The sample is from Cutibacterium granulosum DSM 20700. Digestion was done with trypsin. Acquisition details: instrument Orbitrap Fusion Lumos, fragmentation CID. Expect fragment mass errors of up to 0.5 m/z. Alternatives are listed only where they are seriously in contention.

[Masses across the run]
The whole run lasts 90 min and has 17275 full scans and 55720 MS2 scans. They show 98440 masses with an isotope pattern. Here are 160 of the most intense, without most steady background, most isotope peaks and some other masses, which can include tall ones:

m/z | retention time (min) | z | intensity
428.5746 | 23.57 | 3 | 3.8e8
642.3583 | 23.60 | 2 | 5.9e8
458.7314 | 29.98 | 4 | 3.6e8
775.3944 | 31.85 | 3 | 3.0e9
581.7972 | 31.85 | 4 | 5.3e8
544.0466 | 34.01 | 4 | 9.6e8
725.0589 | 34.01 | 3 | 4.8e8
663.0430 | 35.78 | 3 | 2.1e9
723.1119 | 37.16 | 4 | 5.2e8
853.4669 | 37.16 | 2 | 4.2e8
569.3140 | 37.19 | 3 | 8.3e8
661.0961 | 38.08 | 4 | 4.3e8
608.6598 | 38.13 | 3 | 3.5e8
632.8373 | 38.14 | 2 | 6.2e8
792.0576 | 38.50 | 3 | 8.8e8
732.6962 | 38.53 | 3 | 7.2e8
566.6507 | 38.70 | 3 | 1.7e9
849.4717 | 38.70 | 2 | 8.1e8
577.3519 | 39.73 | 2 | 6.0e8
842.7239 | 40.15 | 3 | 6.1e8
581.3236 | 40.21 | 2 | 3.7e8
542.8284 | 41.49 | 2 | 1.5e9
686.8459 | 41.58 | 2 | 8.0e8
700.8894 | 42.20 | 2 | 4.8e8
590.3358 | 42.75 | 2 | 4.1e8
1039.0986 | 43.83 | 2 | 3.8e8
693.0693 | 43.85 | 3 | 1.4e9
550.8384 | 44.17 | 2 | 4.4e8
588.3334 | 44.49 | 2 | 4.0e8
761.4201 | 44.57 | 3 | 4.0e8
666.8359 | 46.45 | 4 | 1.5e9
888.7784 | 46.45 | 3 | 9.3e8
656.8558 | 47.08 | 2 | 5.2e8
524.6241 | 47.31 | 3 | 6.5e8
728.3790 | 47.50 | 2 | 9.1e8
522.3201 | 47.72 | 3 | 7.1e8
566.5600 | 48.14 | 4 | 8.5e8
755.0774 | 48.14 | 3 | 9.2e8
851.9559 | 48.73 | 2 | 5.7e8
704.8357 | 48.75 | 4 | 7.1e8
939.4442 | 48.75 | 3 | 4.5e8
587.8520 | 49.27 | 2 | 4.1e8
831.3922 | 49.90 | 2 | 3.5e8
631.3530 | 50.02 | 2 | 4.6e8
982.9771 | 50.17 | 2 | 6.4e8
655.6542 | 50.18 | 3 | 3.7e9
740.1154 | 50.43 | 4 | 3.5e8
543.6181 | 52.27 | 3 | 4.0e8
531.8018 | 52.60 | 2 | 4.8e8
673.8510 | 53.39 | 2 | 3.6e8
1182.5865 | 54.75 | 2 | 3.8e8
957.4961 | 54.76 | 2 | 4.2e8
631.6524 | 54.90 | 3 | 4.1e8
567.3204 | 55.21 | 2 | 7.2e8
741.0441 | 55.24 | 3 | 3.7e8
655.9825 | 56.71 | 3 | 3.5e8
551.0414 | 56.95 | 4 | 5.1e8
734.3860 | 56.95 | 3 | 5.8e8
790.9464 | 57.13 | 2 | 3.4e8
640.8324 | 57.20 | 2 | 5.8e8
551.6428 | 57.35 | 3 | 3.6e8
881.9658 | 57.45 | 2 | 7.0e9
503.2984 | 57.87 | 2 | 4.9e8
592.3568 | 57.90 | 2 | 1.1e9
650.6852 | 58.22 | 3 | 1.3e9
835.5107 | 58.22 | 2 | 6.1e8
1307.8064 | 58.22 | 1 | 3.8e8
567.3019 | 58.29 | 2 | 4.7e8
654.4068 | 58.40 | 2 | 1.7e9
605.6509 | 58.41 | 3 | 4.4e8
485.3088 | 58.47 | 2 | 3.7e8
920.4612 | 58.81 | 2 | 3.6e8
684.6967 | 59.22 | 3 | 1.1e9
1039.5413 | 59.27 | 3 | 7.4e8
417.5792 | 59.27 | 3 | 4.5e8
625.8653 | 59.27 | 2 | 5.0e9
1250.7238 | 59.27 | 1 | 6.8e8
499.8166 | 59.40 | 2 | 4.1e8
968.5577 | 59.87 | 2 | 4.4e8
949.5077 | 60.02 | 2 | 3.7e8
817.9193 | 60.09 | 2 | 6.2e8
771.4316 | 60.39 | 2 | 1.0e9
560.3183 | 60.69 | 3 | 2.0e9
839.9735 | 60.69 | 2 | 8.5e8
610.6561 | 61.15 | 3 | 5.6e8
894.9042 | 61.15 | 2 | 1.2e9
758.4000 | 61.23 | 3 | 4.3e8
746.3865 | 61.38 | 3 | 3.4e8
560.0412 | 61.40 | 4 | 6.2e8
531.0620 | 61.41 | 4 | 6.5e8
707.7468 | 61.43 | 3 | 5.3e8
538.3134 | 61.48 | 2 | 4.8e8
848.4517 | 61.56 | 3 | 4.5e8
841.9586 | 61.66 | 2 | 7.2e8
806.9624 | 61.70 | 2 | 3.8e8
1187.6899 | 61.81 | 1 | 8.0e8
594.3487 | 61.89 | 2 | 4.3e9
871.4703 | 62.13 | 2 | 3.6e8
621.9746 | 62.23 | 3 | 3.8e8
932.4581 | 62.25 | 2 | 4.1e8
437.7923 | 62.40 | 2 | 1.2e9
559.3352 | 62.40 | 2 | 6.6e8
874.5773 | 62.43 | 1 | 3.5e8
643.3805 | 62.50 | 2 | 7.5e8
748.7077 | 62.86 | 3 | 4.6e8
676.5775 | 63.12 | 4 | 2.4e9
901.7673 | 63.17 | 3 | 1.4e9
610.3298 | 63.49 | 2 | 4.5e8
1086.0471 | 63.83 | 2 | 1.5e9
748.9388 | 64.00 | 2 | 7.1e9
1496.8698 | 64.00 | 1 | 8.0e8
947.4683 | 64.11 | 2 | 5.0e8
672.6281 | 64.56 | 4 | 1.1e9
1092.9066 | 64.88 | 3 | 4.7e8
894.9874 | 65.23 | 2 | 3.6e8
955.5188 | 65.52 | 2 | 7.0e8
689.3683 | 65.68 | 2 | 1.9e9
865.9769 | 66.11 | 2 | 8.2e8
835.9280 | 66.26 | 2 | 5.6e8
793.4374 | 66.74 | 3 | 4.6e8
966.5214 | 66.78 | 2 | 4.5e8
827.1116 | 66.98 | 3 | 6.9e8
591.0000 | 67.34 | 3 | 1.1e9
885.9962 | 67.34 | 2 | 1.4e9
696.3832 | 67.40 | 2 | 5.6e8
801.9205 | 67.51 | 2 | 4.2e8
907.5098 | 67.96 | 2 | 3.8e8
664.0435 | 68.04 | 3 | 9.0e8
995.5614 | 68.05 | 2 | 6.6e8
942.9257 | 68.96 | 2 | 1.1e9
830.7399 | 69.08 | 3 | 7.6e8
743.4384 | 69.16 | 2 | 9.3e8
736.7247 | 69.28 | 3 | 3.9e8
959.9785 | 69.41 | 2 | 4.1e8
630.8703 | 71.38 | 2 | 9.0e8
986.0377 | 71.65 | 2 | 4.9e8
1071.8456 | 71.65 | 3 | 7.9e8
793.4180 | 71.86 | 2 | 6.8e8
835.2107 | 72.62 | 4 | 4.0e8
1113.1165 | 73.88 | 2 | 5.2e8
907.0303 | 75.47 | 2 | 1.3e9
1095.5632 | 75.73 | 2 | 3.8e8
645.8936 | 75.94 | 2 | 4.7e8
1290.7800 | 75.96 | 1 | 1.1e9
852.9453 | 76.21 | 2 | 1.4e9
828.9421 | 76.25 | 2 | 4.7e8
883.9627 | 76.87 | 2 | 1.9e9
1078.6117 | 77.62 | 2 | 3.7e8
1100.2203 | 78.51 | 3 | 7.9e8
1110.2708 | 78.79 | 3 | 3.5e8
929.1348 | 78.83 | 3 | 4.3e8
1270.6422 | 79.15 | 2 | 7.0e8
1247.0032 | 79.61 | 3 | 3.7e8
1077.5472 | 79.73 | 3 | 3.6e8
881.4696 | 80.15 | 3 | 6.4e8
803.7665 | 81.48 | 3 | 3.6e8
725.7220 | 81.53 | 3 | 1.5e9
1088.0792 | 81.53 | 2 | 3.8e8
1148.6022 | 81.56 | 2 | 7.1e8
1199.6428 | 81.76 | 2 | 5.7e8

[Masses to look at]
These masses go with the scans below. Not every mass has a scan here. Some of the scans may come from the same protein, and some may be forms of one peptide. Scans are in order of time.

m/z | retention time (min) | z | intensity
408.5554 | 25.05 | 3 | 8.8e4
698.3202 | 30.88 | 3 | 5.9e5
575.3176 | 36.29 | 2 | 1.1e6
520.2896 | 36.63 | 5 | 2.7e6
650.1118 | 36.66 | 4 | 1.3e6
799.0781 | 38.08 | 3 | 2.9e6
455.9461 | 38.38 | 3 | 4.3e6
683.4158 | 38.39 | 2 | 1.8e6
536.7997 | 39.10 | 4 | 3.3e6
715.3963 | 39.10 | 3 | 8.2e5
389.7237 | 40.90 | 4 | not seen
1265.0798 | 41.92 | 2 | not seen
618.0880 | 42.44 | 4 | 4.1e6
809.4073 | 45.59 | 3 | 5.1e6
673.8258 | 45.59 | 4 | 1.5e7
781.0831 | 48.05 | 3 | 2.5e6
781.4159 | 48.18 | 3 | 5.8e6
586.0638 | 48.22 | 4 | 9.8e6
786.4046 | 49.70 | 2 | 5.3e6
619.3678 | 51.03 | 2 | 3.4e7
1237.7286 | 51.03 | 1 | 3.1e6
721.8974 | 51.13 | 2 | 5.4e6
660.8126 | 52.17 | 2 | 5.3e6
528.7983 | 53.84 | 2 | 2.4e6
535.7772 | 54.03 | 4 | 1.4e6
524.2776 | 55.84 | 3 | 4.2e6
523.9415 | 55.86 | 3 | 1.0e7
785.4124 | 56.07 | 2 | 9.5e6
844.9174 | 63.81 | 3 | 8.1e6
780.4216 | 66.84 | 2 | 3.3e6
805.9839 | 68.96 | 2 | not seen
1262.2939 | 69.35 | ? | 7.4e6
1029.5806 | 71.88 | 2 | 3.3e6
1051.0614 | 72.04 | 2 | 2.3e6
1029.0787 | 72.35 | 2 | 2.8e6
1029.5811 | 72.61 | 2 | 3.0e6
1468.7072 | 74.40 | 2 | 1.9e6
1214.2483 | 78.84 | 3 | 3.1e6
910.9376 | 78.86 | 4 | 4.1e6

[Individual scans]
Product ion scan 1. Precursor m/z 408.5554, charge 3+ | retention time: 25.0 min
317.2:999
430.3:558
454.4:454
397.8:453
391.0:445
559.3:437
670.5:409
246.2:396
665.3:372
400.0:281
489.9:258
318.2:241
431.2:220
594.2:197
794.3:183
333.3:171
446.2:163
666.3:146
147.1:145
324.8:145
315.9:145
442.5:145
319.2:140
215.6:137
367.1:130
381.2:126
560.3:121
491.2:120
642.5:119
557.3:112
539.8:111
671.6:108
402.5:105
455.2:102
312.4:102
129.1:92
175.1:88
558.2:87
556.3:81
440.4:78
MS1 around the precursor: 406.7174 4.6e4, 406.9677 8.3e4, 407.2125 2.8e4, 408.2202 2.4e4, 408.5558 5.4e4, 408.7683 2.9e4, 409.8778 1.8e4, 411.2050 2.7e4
Top hit: SAHAGGLAELAAR [near certain]
Source protein: Glutamyl-Q tRNA(Asp) synthetase (H641_02493, U1FDN5)
Fragment matches: 175.1 y1 +R, 246.2 y2 +A, 317.2 y3 +A, 430.3 y4 +L, 215.6 y4^2+, 559.3 y5 +E, 315.9 y6^2+ +A, 367.1 b4, 594.2 b7 +GGL, 665.3 b8 +A, 333.3 b8^2+, 794.3 b9 +E, 397.8 b9^2+, 454.4 b10^2+ +L, 489.9 b11^2+ +A, 402.5 precursor-18^3+, 431.2 y4 M+1, 560.3 y5 M+1, 666.3 b8 M+1

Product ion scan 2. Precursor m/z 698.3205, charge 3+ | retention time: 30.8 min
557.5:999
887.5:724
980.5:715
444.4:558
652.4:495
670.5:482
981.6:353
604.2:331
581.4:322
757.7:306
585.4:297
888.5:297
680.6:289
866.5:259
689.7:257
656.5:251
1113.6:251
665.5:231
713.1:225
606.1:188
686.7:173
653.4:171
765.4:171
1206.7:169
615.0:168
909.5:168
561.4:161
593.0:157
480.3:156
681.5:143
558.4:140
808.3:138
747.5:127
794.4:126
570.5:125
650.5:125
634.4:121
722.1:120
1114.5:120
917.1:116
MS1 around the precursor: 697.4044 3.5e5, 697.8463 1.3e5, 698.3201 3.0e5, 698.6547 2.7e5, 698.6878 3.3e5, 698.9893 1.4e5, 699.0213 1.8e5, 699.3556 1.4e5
Top hit: VHELDTVDAPEPDADQGER [very likely]
Source protein: PRC-barrel domain-containing protein (H641_04809, U1GJB6)
Fragment matches: 887.5 y8, 444.4 y8^2+, 1113.6 y10 +PE, 557.5 y10^2+, 593.0 y11^2+ +A, 650.5 y12^2+ +D, 808.3 y15^2+ +DTV, 665.5 y18^3+ +HEL, 794.4 b7, 909.5 b8 +D, 980.5 b9 +A, 1206.7 b11 +PE, 652.4 b12^2+ +P, 604.2 y5 or b11^2+, 888.5 y8 M+1, 981.6 b9 M+1, 1114.5 y10 M+1

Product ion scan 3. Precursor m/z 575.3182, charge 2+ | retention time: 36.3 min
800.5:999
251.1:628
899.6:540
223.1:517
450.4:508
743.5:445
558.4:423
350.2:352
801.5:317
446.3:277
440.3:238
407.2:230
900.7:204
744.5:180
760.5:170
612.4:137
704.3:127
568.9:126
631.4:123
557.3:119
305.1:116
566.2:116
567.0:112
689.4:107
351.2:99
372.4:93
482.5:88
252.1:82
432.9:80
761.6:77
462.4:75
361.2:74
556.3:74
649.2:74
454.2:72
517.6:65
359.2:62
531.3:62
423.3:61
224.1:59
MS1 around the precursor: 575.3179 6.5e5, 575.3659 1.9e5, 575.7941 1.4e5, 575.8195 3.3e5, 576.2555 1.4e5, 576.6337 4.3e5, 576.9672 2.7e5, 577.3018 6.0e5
Top hit: SYVGPTVSIAR [near certain]
Source protein: Fructosamine kinase (H641_00916, U1FFB0)
Fragment matches: 359.2 y3 +IAR, 446.3 y4 +S, 743.5 y7 +PTV, 372.4 y7^2+, 800.5 y8 +G, 899.6 y9 +V, 450.4 y9^2+, 251.1 b2 +SY, 350.2 b3 +V, 407.2 b4 +G, 704.3 b7 +PTV, 223.1 a2, 566.2 precursor-18^2+, 351.2 b3 M+1, 744.5 y7 M+1, 801.5 y8 M+1, 900.7 y9 M+1

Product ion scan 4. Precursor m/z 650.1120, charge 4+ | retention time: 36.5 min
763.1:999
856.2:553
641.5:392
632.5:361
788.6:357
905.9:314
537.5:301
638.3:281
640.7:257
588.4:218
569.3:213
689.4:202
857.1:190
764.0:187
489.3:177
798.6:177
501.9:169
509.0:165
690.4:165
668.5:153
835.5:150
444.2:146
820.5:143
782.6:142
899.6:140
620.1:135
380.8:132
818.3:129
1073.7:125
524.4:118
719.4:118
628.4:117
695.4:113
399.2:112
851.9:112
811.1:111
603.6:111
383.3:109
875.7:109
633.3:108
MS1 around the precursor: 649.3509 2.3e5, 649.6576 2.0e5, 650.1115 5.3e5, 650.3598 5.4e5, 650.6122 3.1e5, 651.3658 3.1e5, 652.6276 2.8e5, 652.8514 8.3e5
Top hit: KKFDAVVVDAPYGVVHAATSRPAAK [very likely]
Source protein: Uncharacterized protein (L860_12510, A0A9X5LSV9)
Fragment matches: 763.1 y15^2+, 798.6 y16^2+ +A, 856.2 y17^2+ +D, 905.9 y18^2+ +V, 689.4 b6, 788.6 b7 +V, 444.2 b8^2+ +V, 501.9 b9^2+ +D, 1073.7 b10 +A, 537.5 b10^2+

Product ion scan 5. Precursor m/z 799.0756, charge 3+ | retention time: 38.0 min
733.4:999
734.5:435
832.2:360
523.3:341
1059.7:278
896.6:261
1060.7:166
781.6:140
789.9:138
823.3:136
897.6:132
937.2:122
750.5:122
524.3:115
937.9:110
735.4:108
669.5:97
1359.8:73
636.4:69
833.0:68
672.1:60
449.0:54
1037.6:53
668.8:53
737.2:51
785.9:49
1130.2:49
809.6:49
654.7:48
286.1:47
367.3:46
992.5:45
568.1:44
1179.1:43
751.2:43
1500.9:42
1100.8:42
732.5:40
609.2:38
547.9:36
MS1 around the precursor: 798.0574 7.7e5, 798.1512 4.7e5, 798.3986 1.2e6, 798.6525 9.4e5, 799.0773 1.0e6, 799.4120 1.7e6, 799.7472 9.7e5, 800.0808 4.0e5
Top hit: ALTHTHAAGAEYLGAPPPGSPSHR [likely]
Source protein: Fructosamine kinase (H641_00916, U1FFB0), if the peptide is right
Fragment matches: 1059.7 y11, 832.2 y17^2+, 286.1 b3 +ALT, 732.5 b7, 781.6 b16^2+

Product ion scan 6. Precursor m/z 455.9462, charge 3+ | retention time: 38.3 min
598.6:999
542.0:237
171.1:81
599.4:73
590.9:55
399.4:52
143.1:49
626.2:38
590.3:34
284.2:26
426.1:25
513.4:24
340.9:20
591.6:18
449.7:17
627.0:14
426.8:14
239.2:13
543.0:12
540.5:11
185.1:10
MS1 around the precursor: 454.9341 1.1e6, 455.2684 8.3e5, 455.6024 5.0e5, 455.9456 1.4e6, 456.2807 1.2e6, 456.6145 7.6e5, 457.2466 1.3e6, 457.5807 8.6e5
Top hit: AVLGLPAEAQLRK [very likely]
Source protein: PRC-barrel domain-containing protein (H641_04809, U1GJB6)
Fragment matches: 513.4 y9^2+, 542.0 y10^2+ +G, 598.6 y11^2+ +L, 171.1 b2 +AV, 284.2 b3 +L

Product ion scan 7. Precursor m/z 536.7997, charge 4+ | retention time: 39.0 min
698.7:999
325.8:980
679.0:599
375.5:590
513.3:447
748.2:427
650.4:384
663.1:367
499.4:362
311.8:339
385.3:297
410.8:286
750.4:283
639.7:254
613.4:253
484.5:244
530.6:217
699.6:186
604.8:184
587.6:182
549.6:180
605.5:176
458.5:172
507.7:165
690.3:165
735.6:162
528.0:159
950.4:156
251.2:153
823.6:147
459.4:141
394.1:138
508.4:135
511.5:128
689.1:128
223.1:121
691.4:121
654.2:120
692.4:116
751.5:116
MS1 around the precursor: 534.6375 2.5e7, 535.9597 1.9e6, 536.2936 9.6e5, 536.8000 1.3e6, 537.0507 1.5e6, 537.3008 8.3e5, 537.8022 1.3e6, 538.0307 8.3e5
Top hit: RLDGAHVAFLQSVHNPVGVK [near certain]
Source protein: Phospho-2-dehydro-3-deoxyheptonate aldolase (H641_06418, U1EWX7)
Fragment matches: 499.4 y5, 613.4 y6 +N, 750.4 y7 +H, 663.1 y12^2+, 698.7 y13^2+ +A, 748.2 y14^2+ +V, 587.6 y17^3+ +GAH, 385.3 b3 +RLD, 513.3 b5 +GA, 650.4 b6 +H, 325.8 b6^2+, 375.5 b7^2+ +V, 410.8 b8^2+ +A, 484.5 b9^2+ +F, 604.8 b11^2+ +LQ, 511.5 b14^3+ +SVH, 823.6 b15^2+ +N, 549.6 b15^3+, 950.4 b18^2+ or b9-17, 751.5 y7 M+1

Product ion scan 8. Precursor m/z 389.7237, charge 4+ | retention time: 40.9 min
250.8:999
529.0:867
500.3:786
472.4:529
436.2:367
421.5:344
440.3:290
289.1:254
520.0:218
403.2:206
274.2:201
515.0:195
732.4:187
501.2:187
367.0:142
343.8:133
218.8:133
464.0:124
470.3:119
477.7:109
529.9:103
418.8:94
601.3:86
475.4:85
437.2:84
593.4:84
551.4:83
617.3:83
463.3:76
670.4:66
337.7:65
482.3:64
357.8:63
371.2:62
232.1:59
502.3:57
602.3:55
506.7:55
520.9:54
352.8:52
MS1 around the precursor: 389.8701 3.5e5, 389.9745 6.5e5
Top hit: QSHLGHLLGLPEVR [very likely]
Source protein: Glutamyl-Q tRNA(Asp) synthetase (H641_02493, U1FDN5)
Fragment matches: 274.2 y2 +VR, 403.2 y3 +E, 500.3 y4 +P, 250.8 y4^2+, 670.4 y6 +GL, 472.4 b9^2+, 529.0 b10^2+ +L, 482.3 y4-18, 463.3 b9-18^2+, 520.0 b10-18^2+, 501.2 y4 M+1

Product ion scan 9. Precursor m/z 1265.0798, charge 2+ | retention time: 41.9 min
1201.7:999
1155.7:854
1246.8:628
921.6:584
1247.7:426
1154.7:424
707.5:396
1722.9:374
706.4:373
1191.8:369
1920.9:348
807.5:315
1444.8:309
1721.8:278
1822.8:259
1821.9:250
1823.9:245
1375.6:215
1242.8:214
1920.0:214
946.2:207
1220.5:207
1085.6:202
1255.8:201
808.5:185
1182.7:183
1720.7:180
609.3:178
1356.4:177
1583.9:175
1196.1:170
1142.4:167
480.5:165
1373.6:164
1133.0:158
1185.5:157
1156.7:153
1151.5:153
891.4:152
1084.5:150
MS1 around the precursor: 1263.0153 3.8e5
Top hit: unassigned

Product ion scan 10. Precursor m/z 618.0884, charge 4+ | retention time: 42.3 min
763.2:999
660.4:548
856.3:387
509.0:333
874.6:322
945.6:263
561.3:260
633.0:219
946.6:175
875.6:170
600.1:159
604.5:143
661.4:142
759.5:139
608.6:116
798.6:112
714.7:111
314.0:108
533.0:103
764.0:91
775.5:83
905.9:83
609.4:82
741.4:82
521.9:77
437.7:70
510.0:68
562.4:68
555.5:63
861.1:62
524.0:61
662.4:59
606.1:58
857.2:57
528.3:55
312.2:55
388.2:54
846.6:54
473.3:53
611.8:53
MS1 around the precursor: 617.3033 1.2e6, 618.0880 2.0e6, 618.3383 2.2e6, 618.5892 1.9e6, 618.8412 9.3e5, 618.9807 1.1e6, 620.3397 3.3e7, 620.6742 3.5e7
Relative to scan 4, this peptide measures about 128.09 Da lighter. Recurring here: that scan's y15^2+, y16^2+, y17^2+ and y18^2+. Moved by the same mass, divided by the ion's charge: scan 4's b6 to 561.3 (b5 here), b7 to 660.4 (b6 here), b9^2+ to 437.7 (b8^2+ here), b10 to 945.6 (b9 here), b10^2+ to 473.3 (b9^2+ here).
Top hit: KFDAVVVDAPYGVVHAATSRPAAK [very likely]
Source protein: Uncharacterized protein (L860_12510, A0A9X5LSV9)
Fragment matches: 604.5 y12^2+, 633.0 y13^2+ +G, 714.7 y14^2+ +Y, 763.2 y15^2+ +P, 509.0 y15^3+, 798.6 y16^2+ +A, 533.0 y16^3+, 856.3 y17^2+ +D, 905.9 y18^2+ +V, 561.3 b5, 660.4 b6 +V, 759.5 b7 +V, 874.6 b8 +D, 437.7 b8^2+, 945.6 b9 +A, 473.3 b9^2+, 521.9 b10^2+ +P, 741.4 b7-18, 846.6 a8, 562.4 b5 M+1, 661.4 b6 M+1, 875.6 b8 M+1, 946.6 b9 M+1

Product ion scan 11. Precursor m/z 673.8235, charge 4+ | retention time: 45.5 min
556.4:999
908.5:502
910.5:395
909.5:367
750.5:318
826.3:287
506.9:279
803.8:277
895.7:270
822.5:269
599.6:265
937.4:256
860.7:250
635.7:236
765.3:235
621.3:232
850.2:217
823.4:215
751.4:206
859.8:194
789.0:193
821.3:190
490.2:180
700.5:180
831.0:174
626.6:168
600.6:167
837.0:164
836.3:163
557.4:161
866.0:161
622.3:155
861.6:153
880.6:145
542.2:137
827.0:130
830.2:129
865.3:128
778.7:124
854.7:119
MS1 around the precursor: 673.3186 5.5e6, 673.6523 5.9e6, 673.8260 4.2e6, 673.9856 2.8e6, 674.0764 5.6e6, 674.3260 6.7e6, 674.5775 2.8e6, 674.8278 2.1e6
Top hit: unidentified

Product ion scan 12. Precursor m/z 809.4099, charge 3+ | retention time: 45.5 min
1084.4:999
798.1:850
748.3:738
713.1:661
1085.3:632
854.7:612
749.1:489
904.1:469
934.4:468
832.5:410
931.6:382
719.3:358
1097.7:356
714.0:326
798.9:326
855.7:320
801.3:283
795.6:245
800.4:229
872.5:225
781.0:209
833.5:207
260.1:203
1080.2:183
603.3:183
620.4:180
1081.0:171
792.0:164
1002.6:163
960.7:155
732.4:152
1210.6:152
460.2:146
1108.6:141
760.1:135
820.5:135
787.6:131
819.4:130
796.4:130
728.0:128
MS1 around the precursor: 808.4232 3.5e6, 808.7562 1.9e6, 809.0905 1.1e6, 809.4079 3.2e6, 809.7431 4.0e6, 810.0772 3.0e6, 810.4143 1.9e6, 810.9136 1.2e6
Top hit: MQSC(cam)LVLVAPSANHVYANQAPR [very likely]
Source protein: Uncharacterized protein (L860_12510, A0A9X5LSV9)
Fragment matches: 819.4 y7, 460.2 y8^2+ +V, 713.1 y13^2+, 748.3 y14^2+ +A, 798.1 y15^2+ +V, 854.7 y16^2+ +L, 904.1 y17^2+ +V, 960.7 y18^2+ +L, 1084.4 y20^2+ +SC(cam), 260.1 b2 +MQ, 719.3 b6, 832.5 b7 +L, 931.6 b8 +V, 1002.6 b9 +A, 795.6 b15-18^2+, 603.3 b5-17 or y17^3+, 620.4 b5 or b12-18^2+, 833.5 b7 M+1

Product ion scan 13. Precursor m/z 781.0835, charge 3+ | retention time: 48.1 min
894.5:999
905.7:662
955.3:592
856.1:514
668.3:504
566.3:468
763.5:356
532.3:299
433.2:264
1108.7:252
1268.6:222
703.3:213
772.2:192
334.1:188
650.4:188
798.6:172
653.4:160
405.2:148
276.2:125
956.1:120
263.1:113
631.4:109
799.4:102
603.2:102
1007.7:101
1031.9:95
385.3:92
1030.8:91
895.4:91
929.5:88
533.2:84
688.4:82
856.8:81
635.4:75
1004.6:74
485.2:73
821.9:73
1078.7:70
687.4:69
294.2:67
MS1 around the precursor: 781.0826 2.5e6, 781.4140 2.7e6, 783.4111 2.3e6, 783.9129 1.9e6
Compared with scan 10, the neutral mass is about 128.10 Da lighter. The peaks in common include scan 10's y16^2+, y17^2+ and y18^2+. Shifted by that mass: that scan's b5 to 433.2 (b4 here), b6 to 532.3 (b5 here), b7 to 631.4 (b6 here).
Top hit: FDAVVVDAPYGVVHAATSRPAAK [very likely]
Source protein: Uncharacterized protein (L860_12510, A0A9X5LSV9)
Fragment matches: 1108.7 y11, 798.6 y16^2+, 856.1 y17^2+ +D, 905.7 y18^2+ +V, 955.3 y19^2+ +V, 1004.6 y20^2+ +V, 263.1 b2 +FD, 334.1 b3 +A, 433.2 b4 +V, 532.3 b5 +V, 631.4 b6 +V, 856.8 b17^2+, 799.4 b8-18, 405.2 a4, 533.2 b5 M+1

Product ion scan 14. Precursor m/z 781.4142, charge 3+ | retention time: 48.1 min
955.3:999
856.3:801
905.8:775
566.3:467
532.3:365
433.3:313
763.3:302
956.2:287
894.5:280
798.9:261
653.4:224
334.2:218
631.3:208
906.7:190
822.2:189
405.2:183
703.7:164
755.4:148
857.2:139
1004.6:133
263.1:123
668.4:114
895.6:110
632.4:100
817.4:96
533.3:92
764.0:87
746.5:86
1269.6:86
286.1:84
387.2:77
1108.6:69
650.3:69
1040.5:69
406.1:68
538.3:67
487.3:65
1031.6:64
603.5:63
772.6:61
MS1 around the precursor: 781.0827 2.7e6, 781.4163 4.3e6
Top hit: no reliable match

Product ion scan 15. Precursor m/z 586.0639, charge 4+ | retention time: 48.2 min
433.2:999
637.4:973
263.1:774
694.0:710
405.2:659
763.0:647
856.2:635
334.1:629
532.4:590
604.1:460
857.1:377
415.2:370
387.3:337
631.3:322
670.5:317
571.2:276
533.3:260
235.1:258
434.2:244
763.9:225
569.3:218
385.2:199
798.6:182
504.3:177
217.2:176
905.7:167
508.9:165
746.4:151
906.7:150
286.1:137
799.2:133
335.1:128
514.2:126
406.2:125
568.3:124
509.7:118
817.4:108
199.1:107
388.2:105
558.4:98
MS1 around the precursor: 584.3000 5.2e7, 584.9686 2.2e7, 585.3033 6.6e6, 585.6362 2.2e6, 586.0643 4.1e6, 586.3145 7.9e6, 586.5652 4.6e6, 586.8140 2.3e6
Same neutral mass as scan 13, in a different charge state and at about the same time. Recurring here: that scan's b2, b3, b4, b5, b6, y16^2+, y17^2+ and y18^2+.
Top hit: FDAVVVDAPYGVVHAATSRPAAK [very likely]
Source protein: Uncharacterized protein (L860_12510, A0A9X5LSV9)
Fragment matches: 763.0 y15^2+, 798.6 y16^2+ +A, 856.2 y17^2+ +D, 571.2 y17^3+, 905.7 y18^2+ +V, 637.4 y19^3+ +V, 694.0 y21^3+ +AV, 263.1 b2 +FD, 334.1 b3 +A, 433.2 b4 +V, 217.2 b4^2+, 532.4 b5 +V, 631.3 b6 +V, 746.4 b7 +D, 817.4 b8 +A, 415.2 b4-18, 514.2 b5-18, 235.1 a2, 504.3 a5, 604.1 y18^3+ or y12^2+, 434.2 b4 M+1, 533.3 b5 M+1

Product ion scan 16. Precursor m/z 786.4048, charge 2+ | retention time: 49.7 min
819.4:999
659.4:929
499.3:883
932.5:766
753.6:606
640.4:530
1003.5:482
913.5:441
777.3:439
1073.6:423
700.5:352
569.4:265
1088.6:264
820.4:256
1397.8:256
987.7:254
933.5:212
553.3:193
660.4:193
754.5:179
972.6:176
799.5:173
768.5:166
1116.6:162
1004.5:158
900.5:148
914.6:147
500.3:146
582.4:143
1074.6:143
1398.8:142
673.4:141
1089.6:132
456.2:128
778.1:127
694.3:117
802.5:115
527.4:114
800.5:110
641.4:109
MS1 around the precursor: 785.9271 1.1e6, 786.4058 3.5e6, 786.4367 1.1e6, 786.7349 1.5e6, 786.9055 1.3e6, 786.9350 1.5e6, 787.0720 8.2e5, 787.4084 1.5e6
Top hit: LAAAELALC(cam)C(cam)PQVR [near certain]
Source protein: Uncharacterized protein (L860_12510, A0A9X5LSV9)
Fragment matches: 499.3 y4, 659.4 y5 +C(cam), 819.4 y6 +C(cam), 932.5 y7 +L, 1003.5 y8 +A, 1116.6 y9 +L, 694.3 y12^2+ +AAE, 456.2 b5, 569.4 b6 +L, 640.4 b7 +A, 753.6 b8 +L, 913.5 b9 +C(cam), 1073.6 b10 +C(cam), 1397.8 b13 +PQV, 777.3 precursor-18^2+, 500.3 y4 M+1, 641.4 b7 M+1, 660.4 y5 M+1, 754.5 b8 M+1, 820.4 y6 M+1, 914.6 b9 M+1, 933.5 y7 M+1, 1004.5 y8 M+1, 1074.6 b10 M+1, 1398.8 b13 M+1

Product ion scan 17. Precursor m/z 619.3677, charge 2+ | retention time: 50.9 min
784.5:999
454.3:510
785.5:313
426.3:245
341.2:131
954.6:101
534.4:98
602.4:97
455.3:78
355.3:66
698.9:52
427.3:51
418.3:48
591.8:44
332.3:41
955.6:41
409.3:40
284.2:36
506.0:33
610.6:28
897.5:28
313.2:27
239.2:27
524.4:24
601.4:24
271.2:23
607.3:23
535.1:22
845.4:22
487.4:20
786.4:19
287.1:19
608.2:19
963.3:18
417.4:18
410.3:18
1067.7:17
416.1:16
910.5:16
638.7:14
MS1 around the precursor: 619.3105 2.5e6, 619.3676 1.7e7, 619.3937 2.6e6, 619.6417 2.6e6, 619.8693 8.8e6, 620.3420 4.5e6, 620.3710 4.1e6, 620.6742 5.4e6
Top hit: AVLGLPAEAQLR [near certain]
Source protein: PRC-barrel domain-containing protein (H641_04809, U1GJB6)
Fragment matches: 487.4 y4, 784.5 y7 +PAE, 897.5 y8 +L, 954.6 y9 +G, 534.4 y10^2+ +L, 284.2 b3 +AVL, 341.2 b4 +G, 454.3 b5 +L, 271.2 y2-17, 313.2 a4, 426.3 a5, 610.6 precursor-18^2+, 455.3 b5 M+1, 785.5 y7 M+1, 955.6 y9 M+1

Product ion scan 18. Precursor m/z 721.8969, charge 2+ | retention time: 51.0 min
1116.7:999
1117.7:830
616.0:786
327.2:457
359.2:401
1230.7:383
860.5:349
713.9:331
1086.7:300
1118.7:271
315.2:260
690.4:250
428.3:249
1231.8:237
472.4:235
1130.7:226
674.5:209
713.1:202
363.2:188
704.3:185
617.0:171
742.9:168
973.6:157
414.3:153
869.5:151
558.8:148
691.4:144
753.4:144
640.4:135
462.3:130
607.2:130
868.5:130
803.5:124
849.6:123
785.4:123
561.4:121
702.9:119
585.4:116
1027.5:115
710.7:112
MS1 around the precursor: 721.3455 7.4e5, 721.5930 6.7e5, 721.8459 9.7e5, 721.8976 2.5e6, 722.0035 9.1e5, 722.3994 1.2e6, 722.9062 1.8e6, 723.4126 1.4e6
Top hit: IVNPDTIDLVTSR [near certain]
Source protein: tRNA (guanine-N(7)-)-methyltransferase (trmB, U1F6J9)
Fragment matches: 363.2 y3 +TSR, 462.3 y4 +V, 690.4 y6 +DL, 803.5 y7 +I, 1116.7 y10 +PDT, 558.8 y10^2+, 1230.7 y11 +N, 616.0 y11^2+, 327.2 b3 +IVN, 640.4 b6 +PDT, 753.4 b7 +I, 868.5 b8 +D, 713.1 precursor-18^2+, 713.9 precursor-17^2+, 691.4 y6 M+1, 1117.7 y10 M+1, 1231.8 y11 M+1

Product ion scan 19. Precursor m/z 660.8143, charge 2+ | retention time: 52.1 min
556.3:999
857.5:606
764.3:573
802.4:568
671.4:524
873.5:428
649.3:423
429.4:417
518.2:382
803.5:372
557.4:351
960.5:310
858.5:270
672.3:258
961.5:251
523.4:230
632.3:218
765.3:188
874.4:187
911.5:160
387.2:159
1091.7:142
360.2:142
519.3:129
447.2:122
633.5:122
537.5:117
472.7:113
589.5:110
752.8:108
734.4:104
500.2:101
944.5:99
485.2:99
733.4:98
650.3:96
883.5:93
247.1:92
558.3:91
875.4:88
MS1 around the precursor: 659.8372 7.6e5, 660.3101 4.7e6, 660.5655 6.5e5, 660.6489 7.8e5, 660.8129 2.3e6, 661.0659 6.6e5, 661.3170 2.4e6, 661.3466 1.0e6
Top hit: MDISAMDPGNLR as its M+1 isotope [near certain]
Source protein: PRC-barrel domain-containing protein (H641_04809, U1GJB6)
Fragment matches: 556.3 y5, 671.4 y6 +D, 802.4 y7 +M, 873.5 y8 +A, 960.5 y9 +S, 537.5 y10^2+ +I, 247.1 b2 +MD, 360.2 b3 +I, 447.2 b4 +S, 518.2 b5 +A, 649.3 b6 +M, 764.3 b7 +D, 500.2 b5-18, 519.3 b5 M+1, 557.4 y5 M+1, 650.3 b6 M+1, 672.3 y6 M+1, 765.3 b7 M+1, 803.5 y7 M+1, 874.4 y8 M+1

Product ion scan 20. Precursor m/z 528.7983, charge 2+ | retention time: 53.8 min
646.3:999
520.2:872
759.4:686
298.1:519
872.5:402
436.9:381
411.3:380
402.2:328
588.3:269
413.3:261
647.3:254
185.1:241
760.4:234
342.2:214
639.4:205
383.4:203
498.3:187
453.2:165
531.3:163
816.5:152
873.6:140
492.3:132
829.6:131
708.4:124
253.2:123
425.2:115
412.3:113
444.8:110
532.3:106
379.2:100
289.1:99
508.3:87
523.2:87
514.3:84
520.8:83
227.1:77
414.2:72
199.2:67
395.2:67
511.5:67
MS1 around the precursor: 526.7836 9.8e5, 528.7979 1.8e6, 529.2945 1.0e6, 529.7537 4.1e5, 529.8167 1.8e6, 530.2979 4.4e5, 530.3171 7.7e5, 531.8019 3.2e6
Top hit: LAILDPMAGR [very likely]
Source protein: Uncharacterized protein (L860_12510, A0A9X5LSV9)
Fragment matches: 531.3 y5, 646.3 y6 +D, 759.4 y7 +L, 872.5 y8 +I, 436.9 y8^2+, 185.1 b2 +LA, 298.1 b3 +I, 411.3 b4 +L, 508.3 b5-18, 383.4 a4, 498.3 a5, 520.2 precursor-18^2+, 412.3 b4 M+1, 647.3 y6 M+1, 760.4 y7 M+1, 873.6 y8 M+1

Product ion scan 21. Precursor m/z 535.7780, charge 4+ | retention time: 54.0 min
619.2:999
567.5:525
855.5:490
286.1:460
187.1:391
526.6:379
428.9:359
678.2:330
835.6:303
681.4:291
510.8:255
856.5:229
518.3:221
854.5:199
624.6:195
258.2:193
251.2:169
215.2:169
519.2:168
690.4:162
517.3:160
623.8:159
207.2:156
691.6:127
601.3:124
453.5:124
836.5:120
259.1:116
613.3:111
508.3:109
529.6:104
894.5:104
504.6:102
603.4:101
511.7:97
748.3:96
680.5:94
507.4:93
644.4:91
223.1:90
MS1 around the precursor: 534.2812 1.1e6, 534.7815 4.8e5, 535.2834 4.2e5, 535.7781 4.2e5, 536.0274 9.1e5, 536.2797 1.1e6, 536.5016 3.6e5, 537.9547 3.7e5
Top hit: VWASHEALLLDYEHSLTR [very likely]
Source protein: Phospho-2-dehydro-3-deoxyheptonate aldolase (H641_06418, U1EWX7)
Fragment matches: 613.3 y5, 453.5 y7^2+ +YE, 510.8 y8^2+ +D, 567.5 y9^2+ +L, 623.8 y10^2+ +L, 680.5 y11^2+ +L, 619.2 y16^3+, 286.1 b2 +VW, 894.5 b8, 504.6 b9^2+ +L, 258.2 a2 or y2-18

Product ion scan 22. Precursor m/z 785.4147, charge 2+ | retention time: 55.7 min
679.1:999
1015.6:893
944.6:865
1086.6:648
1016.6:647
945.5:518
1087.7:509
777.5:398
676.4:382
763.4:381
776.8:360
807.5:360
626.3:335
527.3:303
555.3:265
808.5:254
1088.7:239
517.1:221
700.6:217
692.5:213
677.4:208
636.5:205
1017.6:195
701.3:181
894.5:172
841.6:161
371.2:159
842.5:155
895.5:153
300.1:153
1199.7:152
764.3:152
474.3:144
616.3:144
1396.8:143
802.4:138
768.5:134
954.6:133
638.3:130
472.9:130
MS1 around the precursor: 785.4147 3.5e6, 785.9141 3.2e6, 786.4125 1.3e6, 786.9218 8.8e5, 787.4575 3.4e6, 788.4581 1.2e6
Top hit: AVEALAAHMTTWLR [near certain]
Source protein: Uncharacterized protein (L860_12510, A0A9X5LSV9)
Fragment matches: 474.3 y3 +WLR, 676.4 y5 +TT, 807.5 y6 +M, 944.6 y7 +H, 472.9 y7^2+, 1015.6 y8 +A, 1086.6 y9 +A, 1199.7 y10 +L, 700.6 y12^2+ +EA, 300.1 b3 +AVE, 371.2 b4 +A, 555.3 b6 +LA, 626.3 b7 +A, 763.4 b8 +H, 894.5 b9 +M, 527.3 a6, 776.8 precursor-18^2+, 677.4 y5 M+1, 764.3 b8 M+1, 945.5 y7 M+1, 1016.6 y8 M+1, 1087.7 y9 M+1

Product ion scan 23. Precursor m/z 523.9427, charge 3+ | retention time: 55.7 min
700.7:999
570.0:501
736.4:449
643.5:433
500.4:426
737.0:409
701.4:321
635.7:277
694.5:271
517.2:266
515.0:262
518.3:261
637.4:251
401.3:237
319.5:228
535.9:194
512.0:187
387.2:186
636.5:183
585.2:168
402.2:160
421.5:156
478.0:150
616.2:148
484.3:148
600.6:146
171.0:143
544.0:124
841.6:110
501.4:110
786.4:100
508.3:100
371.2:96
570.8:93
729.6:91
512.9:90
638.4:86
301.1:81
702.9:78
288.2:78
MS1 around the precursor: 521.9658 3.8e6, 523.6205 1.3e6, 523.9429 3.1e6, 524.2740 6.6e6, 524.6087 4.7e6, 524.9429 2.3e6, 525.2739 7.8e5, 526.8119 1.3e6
Top hit: AVEALAAHMTTWLR [very likely]
Source protein: Uncharacterized protein (L860_12510, A0A9X5LSV9)
Fragment matches: 288.2 y2 +LR, 508.3 y8^2+, 544.0 y9^2+ +A, 600.6 y10^2+ +L, 635.7 y11^2+ +A, 700.7 y12^2+ +E, 500.4 y13^3+ +V, 171.0 b2 +AV, 371.2 b4 +EA, 484.3 b5 +L

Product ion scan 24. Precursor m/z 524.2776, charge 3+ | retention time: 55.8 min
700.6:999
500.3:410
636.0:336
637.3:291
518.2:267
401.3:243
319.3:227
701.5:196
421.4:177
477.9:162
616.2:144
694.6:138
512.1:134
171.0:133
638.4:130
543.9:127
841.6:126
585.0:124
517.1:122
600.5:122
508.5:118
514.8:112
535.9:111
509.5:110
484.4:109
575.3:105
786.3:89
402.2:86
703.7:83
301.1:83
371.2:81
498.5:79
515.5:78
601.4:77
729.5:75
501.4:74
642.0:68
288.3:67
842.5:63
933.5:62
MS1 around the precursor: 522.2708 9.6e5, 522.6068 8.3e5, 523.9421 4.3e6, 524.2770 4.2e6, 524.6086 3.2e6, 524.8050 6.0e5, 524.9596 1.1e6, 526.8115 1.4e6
Top hit: AVEALAAHMTTWLR as its M+1 isotope [near certain]
Source protein: Uncharacterized protein (L860_12510, A0A9X5LSV9)
Fragment matches: 575.3 y4, 508.5 y8^2+, 543.9 y9^2+ +A, 600.5 y10^2+ +L, 636.0 y11^2+ +A, 700.6 y12^2+ +E, 500.3 y13^3+ +V, 171.0 b2 +AV, 371.2 b4 +EA, 484.4 b5 +L, 498.5 b10^2+, 642.0 b12^2+ +TW, 518.2 precursor-18^3+

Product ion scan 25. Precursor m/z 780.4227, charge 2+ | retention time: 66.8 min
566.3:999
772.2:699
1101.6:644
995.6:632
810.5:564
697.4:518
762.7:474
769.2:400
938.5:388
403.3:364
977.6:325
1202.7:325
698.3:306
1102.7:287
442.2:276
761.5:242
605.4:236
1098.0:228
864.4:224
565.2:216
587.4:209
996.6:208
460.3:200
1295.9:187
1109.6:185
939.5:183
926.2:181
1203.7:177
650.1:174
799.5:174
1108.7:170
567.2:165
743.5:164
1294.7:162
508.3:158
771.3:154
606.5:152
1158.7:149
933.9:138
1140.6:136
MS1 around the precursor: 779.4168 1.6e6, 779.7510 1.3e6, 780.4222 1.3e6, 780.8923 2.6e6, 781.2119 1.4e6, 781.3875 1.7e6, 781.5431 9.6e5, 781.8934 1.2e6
Top hit: HGAWLSFPGVLTFK [very likely]
Source protein: DNase (H641_09138, U1GE59)
Fragment matches: 508.3 y4, 761.5 y7 +PGV, 995.6 y9 +SF, 1108.7 y10 +L, 1294.7 y11 +W, 565.2 b5, 799.5 b7 +SF, 743.5 y7-18, 996.6 y9 M+1

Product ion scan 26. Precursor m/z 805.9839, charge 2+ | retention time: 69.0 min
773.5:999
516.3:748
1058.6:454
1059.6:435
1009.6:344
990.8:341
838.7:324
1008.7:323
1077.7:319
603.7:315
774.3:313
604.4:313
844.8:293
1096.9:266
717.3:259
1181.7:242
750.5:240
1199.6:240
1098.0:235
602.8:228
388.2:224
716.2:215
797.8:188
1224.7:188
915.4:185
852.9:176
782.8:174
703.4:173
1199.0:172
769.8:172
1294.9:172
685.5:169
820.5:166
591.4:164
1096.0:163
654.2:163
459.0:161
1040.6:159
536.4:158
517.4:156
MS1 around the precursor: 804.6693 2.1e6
Top hit: LLLNVTLAGLSGAAAAR [near certain]
Source protein: Uncharacterized protein (L860_12510, A0A9X5LSV9)
Fragment matches: 388.2 y4, 516.3 y6 +GA, 773.5 y9 +GLS, 1058.6 y12 +TLA, 838.7 b8, 1008.7 b10 +GL, 1294.9 b14, 1040.6 y12-18, 536.4 b5-17, 750.5 b7-17, 820.5 b8-18, 990.8 b10-18, 1077.7 b11-18, 517.4 y6 M+1, 774.3 y9 M+1

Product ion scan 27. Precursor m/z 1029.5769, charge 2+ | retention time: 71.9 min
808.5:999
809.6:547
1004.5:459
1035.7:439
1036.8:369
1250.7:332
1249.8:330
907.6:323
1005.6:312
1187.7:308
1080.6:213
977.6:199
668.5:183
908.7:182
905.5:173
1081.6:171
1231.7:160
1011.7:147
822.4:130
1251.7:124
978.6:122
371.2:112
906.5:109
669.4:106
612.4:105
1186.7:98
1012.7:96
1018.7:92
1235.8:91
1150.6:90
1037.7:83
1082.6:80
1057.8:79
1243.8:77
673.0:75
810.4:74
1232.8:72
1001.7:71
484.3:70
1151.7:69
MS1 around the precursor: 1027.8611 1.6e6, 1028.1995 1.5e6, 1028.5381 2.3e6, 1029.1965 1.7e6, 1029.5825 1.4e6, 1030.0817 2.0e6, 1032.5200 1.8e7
Top hit: YVVTEMVTVQVPVQLPVR as its M+1 isotope [very likely]
Source protein: PRC-barrel domain-containing protein (H641_04809, U1GJB6)
Fragment matches: 371.2 y3 +PVR, 484.3 y4 +L, 612.4 y5 +Q, 808.5 y7 +PV, 907.6 y8 +V, 1035.7 y9 +Q, 1235.8 y11 +TV, 822.4 b7, 1150.6 b10 +TVQ, 1249.8 b11 +V, 1018.7 y9-17, 905.5 b8-18, 1004.5 b9-18, 1231.7 b11-18, 809.6 y7 M+1, 906.5 b8-18 M+1, 908.7 y8 M+1, 1005.6 b9-18 M+1, 1151.7 b10 M+1, 1232.8 b11-18 M+1

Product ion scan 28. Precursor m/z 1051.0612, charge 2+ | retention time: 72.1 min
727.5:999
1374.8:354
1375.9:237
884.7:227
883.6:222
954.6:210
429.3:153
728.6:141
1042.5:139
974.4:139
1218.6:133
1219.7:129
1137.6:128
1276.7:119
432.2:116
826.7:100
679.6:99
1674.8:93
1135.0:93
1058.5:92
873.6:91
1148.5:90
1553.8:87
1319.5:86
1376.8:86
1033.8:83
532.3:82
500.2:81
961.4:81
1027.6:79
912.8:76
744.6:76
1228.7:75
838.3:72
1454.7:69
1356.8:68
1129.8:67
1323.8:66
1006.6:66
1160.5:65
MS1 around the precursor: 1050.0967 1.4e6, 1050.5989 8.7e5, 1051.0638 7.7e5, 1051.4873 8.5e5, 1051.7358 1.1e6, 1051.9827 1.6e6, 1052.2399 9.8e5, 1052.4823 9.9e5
Top hit: VLSSMAAVMADAAGVPVVTVGR [very likely]
Source protein: Phospho-2-dehydro-3-deoxyheptonate aldolase (H641_06418, U1EWX7)
Fragment matches: 432.2 y4, 727.5 y7 +PVV, 826.7 y8 +V, 883.6 y9 +G, 954.6 y10 +A, 1218.6 b13, 1374.8 b15 +GV, 500.2 b5-18, 1058.5 b11-18, 1129.8 b12-18, 1356.8 b15-18, 1454.7 b16-17, 728.6 y7 M+1, 1219.7 b13 M+1, 1375.9 b15 M+1

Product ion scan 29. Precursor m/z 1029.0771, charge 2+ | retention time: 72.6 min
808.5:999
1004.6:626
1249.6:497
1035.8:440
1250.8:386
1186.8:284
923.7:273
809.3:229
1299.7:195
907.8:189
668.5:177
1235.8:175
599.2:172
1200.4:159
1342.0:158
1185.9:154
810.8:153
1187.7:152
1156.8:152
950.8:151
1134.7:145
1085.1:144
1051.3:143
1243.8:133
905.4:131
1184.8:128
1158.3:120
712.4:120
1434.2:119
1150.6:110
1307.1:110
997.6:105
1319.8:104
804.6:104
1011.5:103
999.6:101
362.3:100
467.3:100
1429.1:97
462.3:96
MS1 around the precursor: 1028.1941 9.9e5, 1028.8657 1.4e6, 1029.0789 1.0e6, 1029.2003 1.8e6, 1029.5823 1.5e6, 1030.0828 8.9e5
Top hit: YVVTEMVTVQVPVQLPVR [very likely]
Source protein: PRC-barrel domain-containing protein (H641_04809, U1GJB6)
Fragment matches: 808.5 y7, 907.8 y8 +V, 1035.8 y9 +Q, 1134.7 y10 +V, 1235.8 y11 +T, 362.3 b3 +YVV, 923.7 b8, 1150.6 b10 +VQ, 1249.6 b11 +V, 467.3 y4-17, 804.6 b7-18, 905.4 b8-18, 1004.6 b9-18, 1250.8 b11 M+1

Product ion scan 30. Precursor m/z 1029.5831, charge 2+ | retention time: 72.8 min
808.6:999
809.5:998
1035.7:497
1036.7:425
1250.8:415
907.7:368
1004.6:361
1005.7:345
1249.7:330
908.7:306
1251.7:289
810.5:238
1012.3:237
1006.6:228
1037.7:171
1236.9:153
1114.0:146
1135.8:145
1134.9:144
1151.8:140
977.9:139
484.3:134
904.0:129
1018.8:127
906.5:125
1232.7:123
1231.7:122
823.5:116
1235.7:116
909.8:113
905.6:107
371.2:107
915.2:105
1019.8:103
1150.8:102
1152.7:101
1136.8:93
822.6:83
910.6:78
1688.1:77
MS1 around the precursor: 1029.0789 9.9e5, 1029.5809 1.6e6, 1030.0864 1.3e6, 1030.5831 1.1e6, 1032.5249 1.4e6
Top hit: YVVTEMVTVQVPVQLPVR as its M+1 isotope [very likely]
Source protein: PRC-barrel domain-containing protein (H641_04809, U1GJB6)
Fragment matches: 371.2 y3 +PVR, 484.3 y4 +L, 808.6 y7 +PVQ, 907.7 y8 +V, 1035.7 y9 +Q, 1134.9 y10 +V, 1235.7 y11 +T, 822.6 b7, 1150.8 b10 +TVQ, 1249.7 b11 +V, 905.6 b8-18, 906.5 b8-17, 1004.6 b9-18, 1231.7 b11-18, 1232.7 b11-17

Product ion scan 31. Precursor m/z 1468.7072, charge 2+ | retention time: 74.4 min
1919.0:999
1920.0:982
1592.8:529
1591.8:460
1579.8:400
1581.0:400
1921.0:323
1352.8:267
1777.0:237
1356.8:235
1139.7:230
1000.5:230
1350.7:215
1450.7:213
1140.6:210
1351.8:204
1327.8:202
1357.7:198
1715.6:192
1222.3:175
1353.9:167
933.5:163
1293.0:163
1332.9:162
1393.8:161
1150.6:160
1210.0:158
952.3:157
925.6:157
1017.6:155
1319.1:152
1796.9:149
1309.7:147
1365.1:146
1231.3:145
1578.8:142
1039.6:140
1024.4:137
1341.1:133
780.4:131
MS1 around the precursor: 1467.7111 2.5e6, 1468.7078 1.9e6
Top hit: WIGQANLSFPTEPTGGSWGEFYATYR as its M+1 isotope [toss-up] / WIGQAN(deam)LSFPTEPTGGSWGEFYATYR [long shot]
Deamidation and a 13C precursor both add about 1 Da.
Source protein: Fructosamine kinase (H641_00916, U1FFB0), if the peptide is right
Fragment matches (first sequence): 1393.8 y12, 1591.8 y14 +PT, 1919.0 y17 +PTE, 1017.6 b9, 1000.5 b9-17, 1327.8 b12-17, 1592.8 y14 M+1, 1920.0 y17 M+1

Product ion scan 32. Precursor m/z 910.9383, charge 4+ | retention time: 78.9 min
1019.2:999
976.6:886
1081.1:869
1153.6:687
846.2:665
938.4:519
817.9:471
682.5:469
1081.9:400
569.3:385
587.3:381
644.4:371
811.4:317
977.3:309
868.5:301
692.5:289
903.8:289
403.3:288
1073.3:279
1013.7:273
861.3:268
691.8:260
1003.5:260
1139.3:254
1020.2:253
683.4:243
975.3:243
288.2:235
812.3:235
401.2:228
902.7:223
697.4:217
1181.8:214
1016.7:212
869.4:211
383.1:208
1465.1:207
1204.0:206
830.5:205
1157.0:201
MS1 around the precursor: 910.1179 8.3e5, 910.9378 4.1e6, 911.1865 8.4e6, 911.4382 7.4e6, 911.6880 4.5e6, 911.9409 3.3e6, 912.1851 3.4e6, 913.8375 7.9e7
Top hit: LATDWQDYADWMLDLLGHDDRLESVGAQPGPR [very likely]
Source protein: tRNA (guanine-N(7)-)-methyltransferase (trmB, U1F6J9)
Fragment matches: 682.5 y7, 868.5 y9 +SV, 691.8 y13^2+, 846.2 y16^2+ +GHD, 902.7 y17^2+ +L, 1016.7 y19^2+ +DL, 1019.2 y27^3+, 1081.1 y28^3+ +W, 401.2 b4, 587.3 b5 +W, 830.5 b7 +QD, 569.3 b5-18, 697.4 b6-18, 1073.3 y20^2+ or b18^2+, 683.4 y7 M+1, 869.4 y9 M+1

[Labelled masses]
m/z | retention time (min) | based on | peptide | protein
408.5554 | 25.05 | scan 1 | SAHAGGLAELAAR | Glutamyl-Q tRNA(Asp) synthetase (U1FDN5)
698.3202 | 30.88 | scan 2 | VHELDTVDAPEPDADQGER | PRC-barrel domain-containing protein (U1GJB6)
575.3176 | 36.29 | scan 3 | SYVGPTVSIAR | Fructosamine kinase (U1FFB0)
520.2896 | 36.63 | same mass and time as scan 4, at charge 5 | KKFDAVVVDAPYGVVHAATSRPAAK | Uncharacterized protein (A0A9X5LSV9)
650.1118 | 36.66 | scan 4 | KKFDAVVVDAPYGVVHAATSRPAAK | Uncharacterized protein (A0A9X5LSV9)
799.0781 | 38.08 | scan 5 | ALTHTHAAGAEYLGAPPPGSPSHR (uncertain) | Fructosamine kinase (U1FFB0), if the peptide is right
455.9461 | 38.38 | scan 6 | AVLGLPAEAQLRK | PRC-barrel domain-containing protein (U1GJB6)
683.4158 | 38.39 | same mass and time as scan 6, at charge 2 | AVLGLPAEAQLRK | PRC-barrel domain-containing protein (U1GJB6)
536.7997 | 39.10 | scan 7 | RLDGAHVAFLQSVHNPVGVK | Phospho-2-dehydro-3-deoxyheptonate aldolase (U1EWX7)
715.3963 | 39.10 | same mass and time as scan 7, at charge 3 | RLDGAHVAFLQSVHNPVGVK | Phospho-2-dehydro-3-deoxyheptonate aldolase (U1EWX7)
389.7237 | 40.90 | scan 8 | QSHLGHLLGLPEVR | Glutamyl-Q tRNA(Asp) synthetase (U1FDN5)
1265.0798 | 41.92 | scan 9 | no label | -
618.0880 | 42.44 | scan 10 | KFDAVVVDAPYGVVHAATSRPAAK | Uncharacterized protein (A0A9X5LSV9)
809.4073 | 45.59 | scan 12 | MQSC(cam)LVLVAPSANHVYANQAPR | Uncharacterized protein (A0A9X5LSV9)
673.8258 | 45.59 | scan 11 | no label | -
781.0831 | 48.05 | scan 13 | FDAVVVDAPYGVVHAATSRPAAK | Uncharacterized protein (A0A9X5LSV9)
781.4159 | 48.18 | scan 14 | no label | -
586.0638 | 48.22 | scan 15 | FDAVVVDAPYGVVHAATSRPAAK | Uncharacterized protein (A0A9X5LSV9)
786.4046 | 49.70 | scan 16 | LAAAELALC(cam)C(cam)PQVR | Uncharacterized protein (A0A9X5LSV9)
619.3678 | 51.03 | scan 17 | AVLGLPAEAQLR | PRC-barrel domain-containing protein (U1GJB6)
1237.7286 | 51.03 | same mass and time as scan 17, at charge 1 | AVLGLPAEAQLR | PRC-barrel domain-containing protein (U1GJB6)
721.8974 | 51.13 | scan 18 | IVNPDTIDLVTSR | trmB
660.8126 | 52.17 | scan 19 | MDISAMDPGNLR as its M+1 isotope | PRC-barrel domain-containing protein (U1GJB6)
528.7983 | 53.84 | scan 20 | LAILDPMAGR | Uncharacterized protein (A0A9X5LSV9)
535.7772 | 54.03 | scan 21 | VWASHEALLLDYEHSLTR | Phospho-2-dehydro-3-deoxyheptonate aldolase (U1EWX7)
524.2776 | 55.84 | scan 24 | AVEALAAHMTTWLR as its M+1 isotope | Uncharacterized protein (A0A9X5LSV9)
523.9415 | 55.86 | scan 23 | AVEALAAHMTTWLR | Uncharacterized protein (A0A9X5LSV9)
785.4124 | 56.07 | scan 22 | AVEALAAHMTTWLR | Uncharacterized protein (A0A9X5LSV9)
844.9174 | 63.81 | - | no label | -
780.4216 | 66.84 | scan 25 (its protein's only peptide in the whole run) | HGAWLSFPGVLTFK | DNase (U1GE59) (rests on one peptide)
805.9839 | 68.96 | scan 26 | LLLNVTLAGLSGAAAAR | Uncharacterized protein (A0A9X5LSV9)
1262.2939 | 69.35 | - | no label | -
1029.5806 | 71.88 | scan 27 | YVVTEMVTVQVPVQLPVR as its M+1 isotope | PRC-barrel domain-containing protein (U1GJB6)
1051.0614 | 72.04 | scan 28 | VLSSMAAVMADAAGVPVVTVGR | Phospho-2-dehydro-3-deoxyheptonate aldolase (U1EWX7)
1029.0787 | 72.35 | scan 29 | YVVTEMVTVQVPVQLPVR | PRC-barrel domain-containing protein (U1GJB6)
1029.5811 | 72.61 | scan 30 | YVVTEMVTVQVPVQLPVR as its M+1 isotope | PRC-barrel domain-containing protein (U1GJB6)
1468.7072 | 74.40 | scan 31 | WIGQANLSFPTEPTGGSWGEFYATYR as its M+1 isotope (only a guess) | Fructosamine kinase (U1FFB0), if the peptide is right
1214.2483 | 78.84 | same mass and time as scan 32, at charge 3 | LATDWQDYADWMLDLLGHDDRLESVGAQPGPR | trmB
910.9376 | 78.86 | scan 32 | LATDWQDYADWMLDLLGHDDRLESVGAQPGPR | trmB

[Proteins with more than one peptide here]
- Scans 1 and 8: 2 peptides of Glutamyl-Q tRNA(Asp) synthetase (H641_02493, U1FDN5). These scans cover residues 221-234 and 252-264 of its 270 residues.
- Scans 2, 6, 17, 19, 27, 29 and 30: 5 peptides of PRC-barrel domain-containing protein (H641_04809, U1GJB6). These scans cover residues 1-12, 221-251 and 264-282 of its 328 residues.
- Scans 4, 10, 12, 13, 15, 16, 20, 22, 23, 24 and 26: 8 peptides of Uncharacterized protein (L860_12510, A0A9X5LSV9). These scans cover residues 1-36, 117-133, 140-149, 172-185 and 240-264 of its 370 residues.
- Scans 7, 21 and 28: 3 peptides of Phospho-2-dehydro-3-deoxyheptonate aldolase (H641_06418, U1EWX7). These scans cover residues 118-139, 208-225 and 249-268 of its 432 residues.
- Scans 18 and 32: 2 peptides of tRNA (guanine-N(7)-)-methyltransferase (trmB, U1F6J9). These scans cover residues 237-249 and 258-289 of its 323 residues.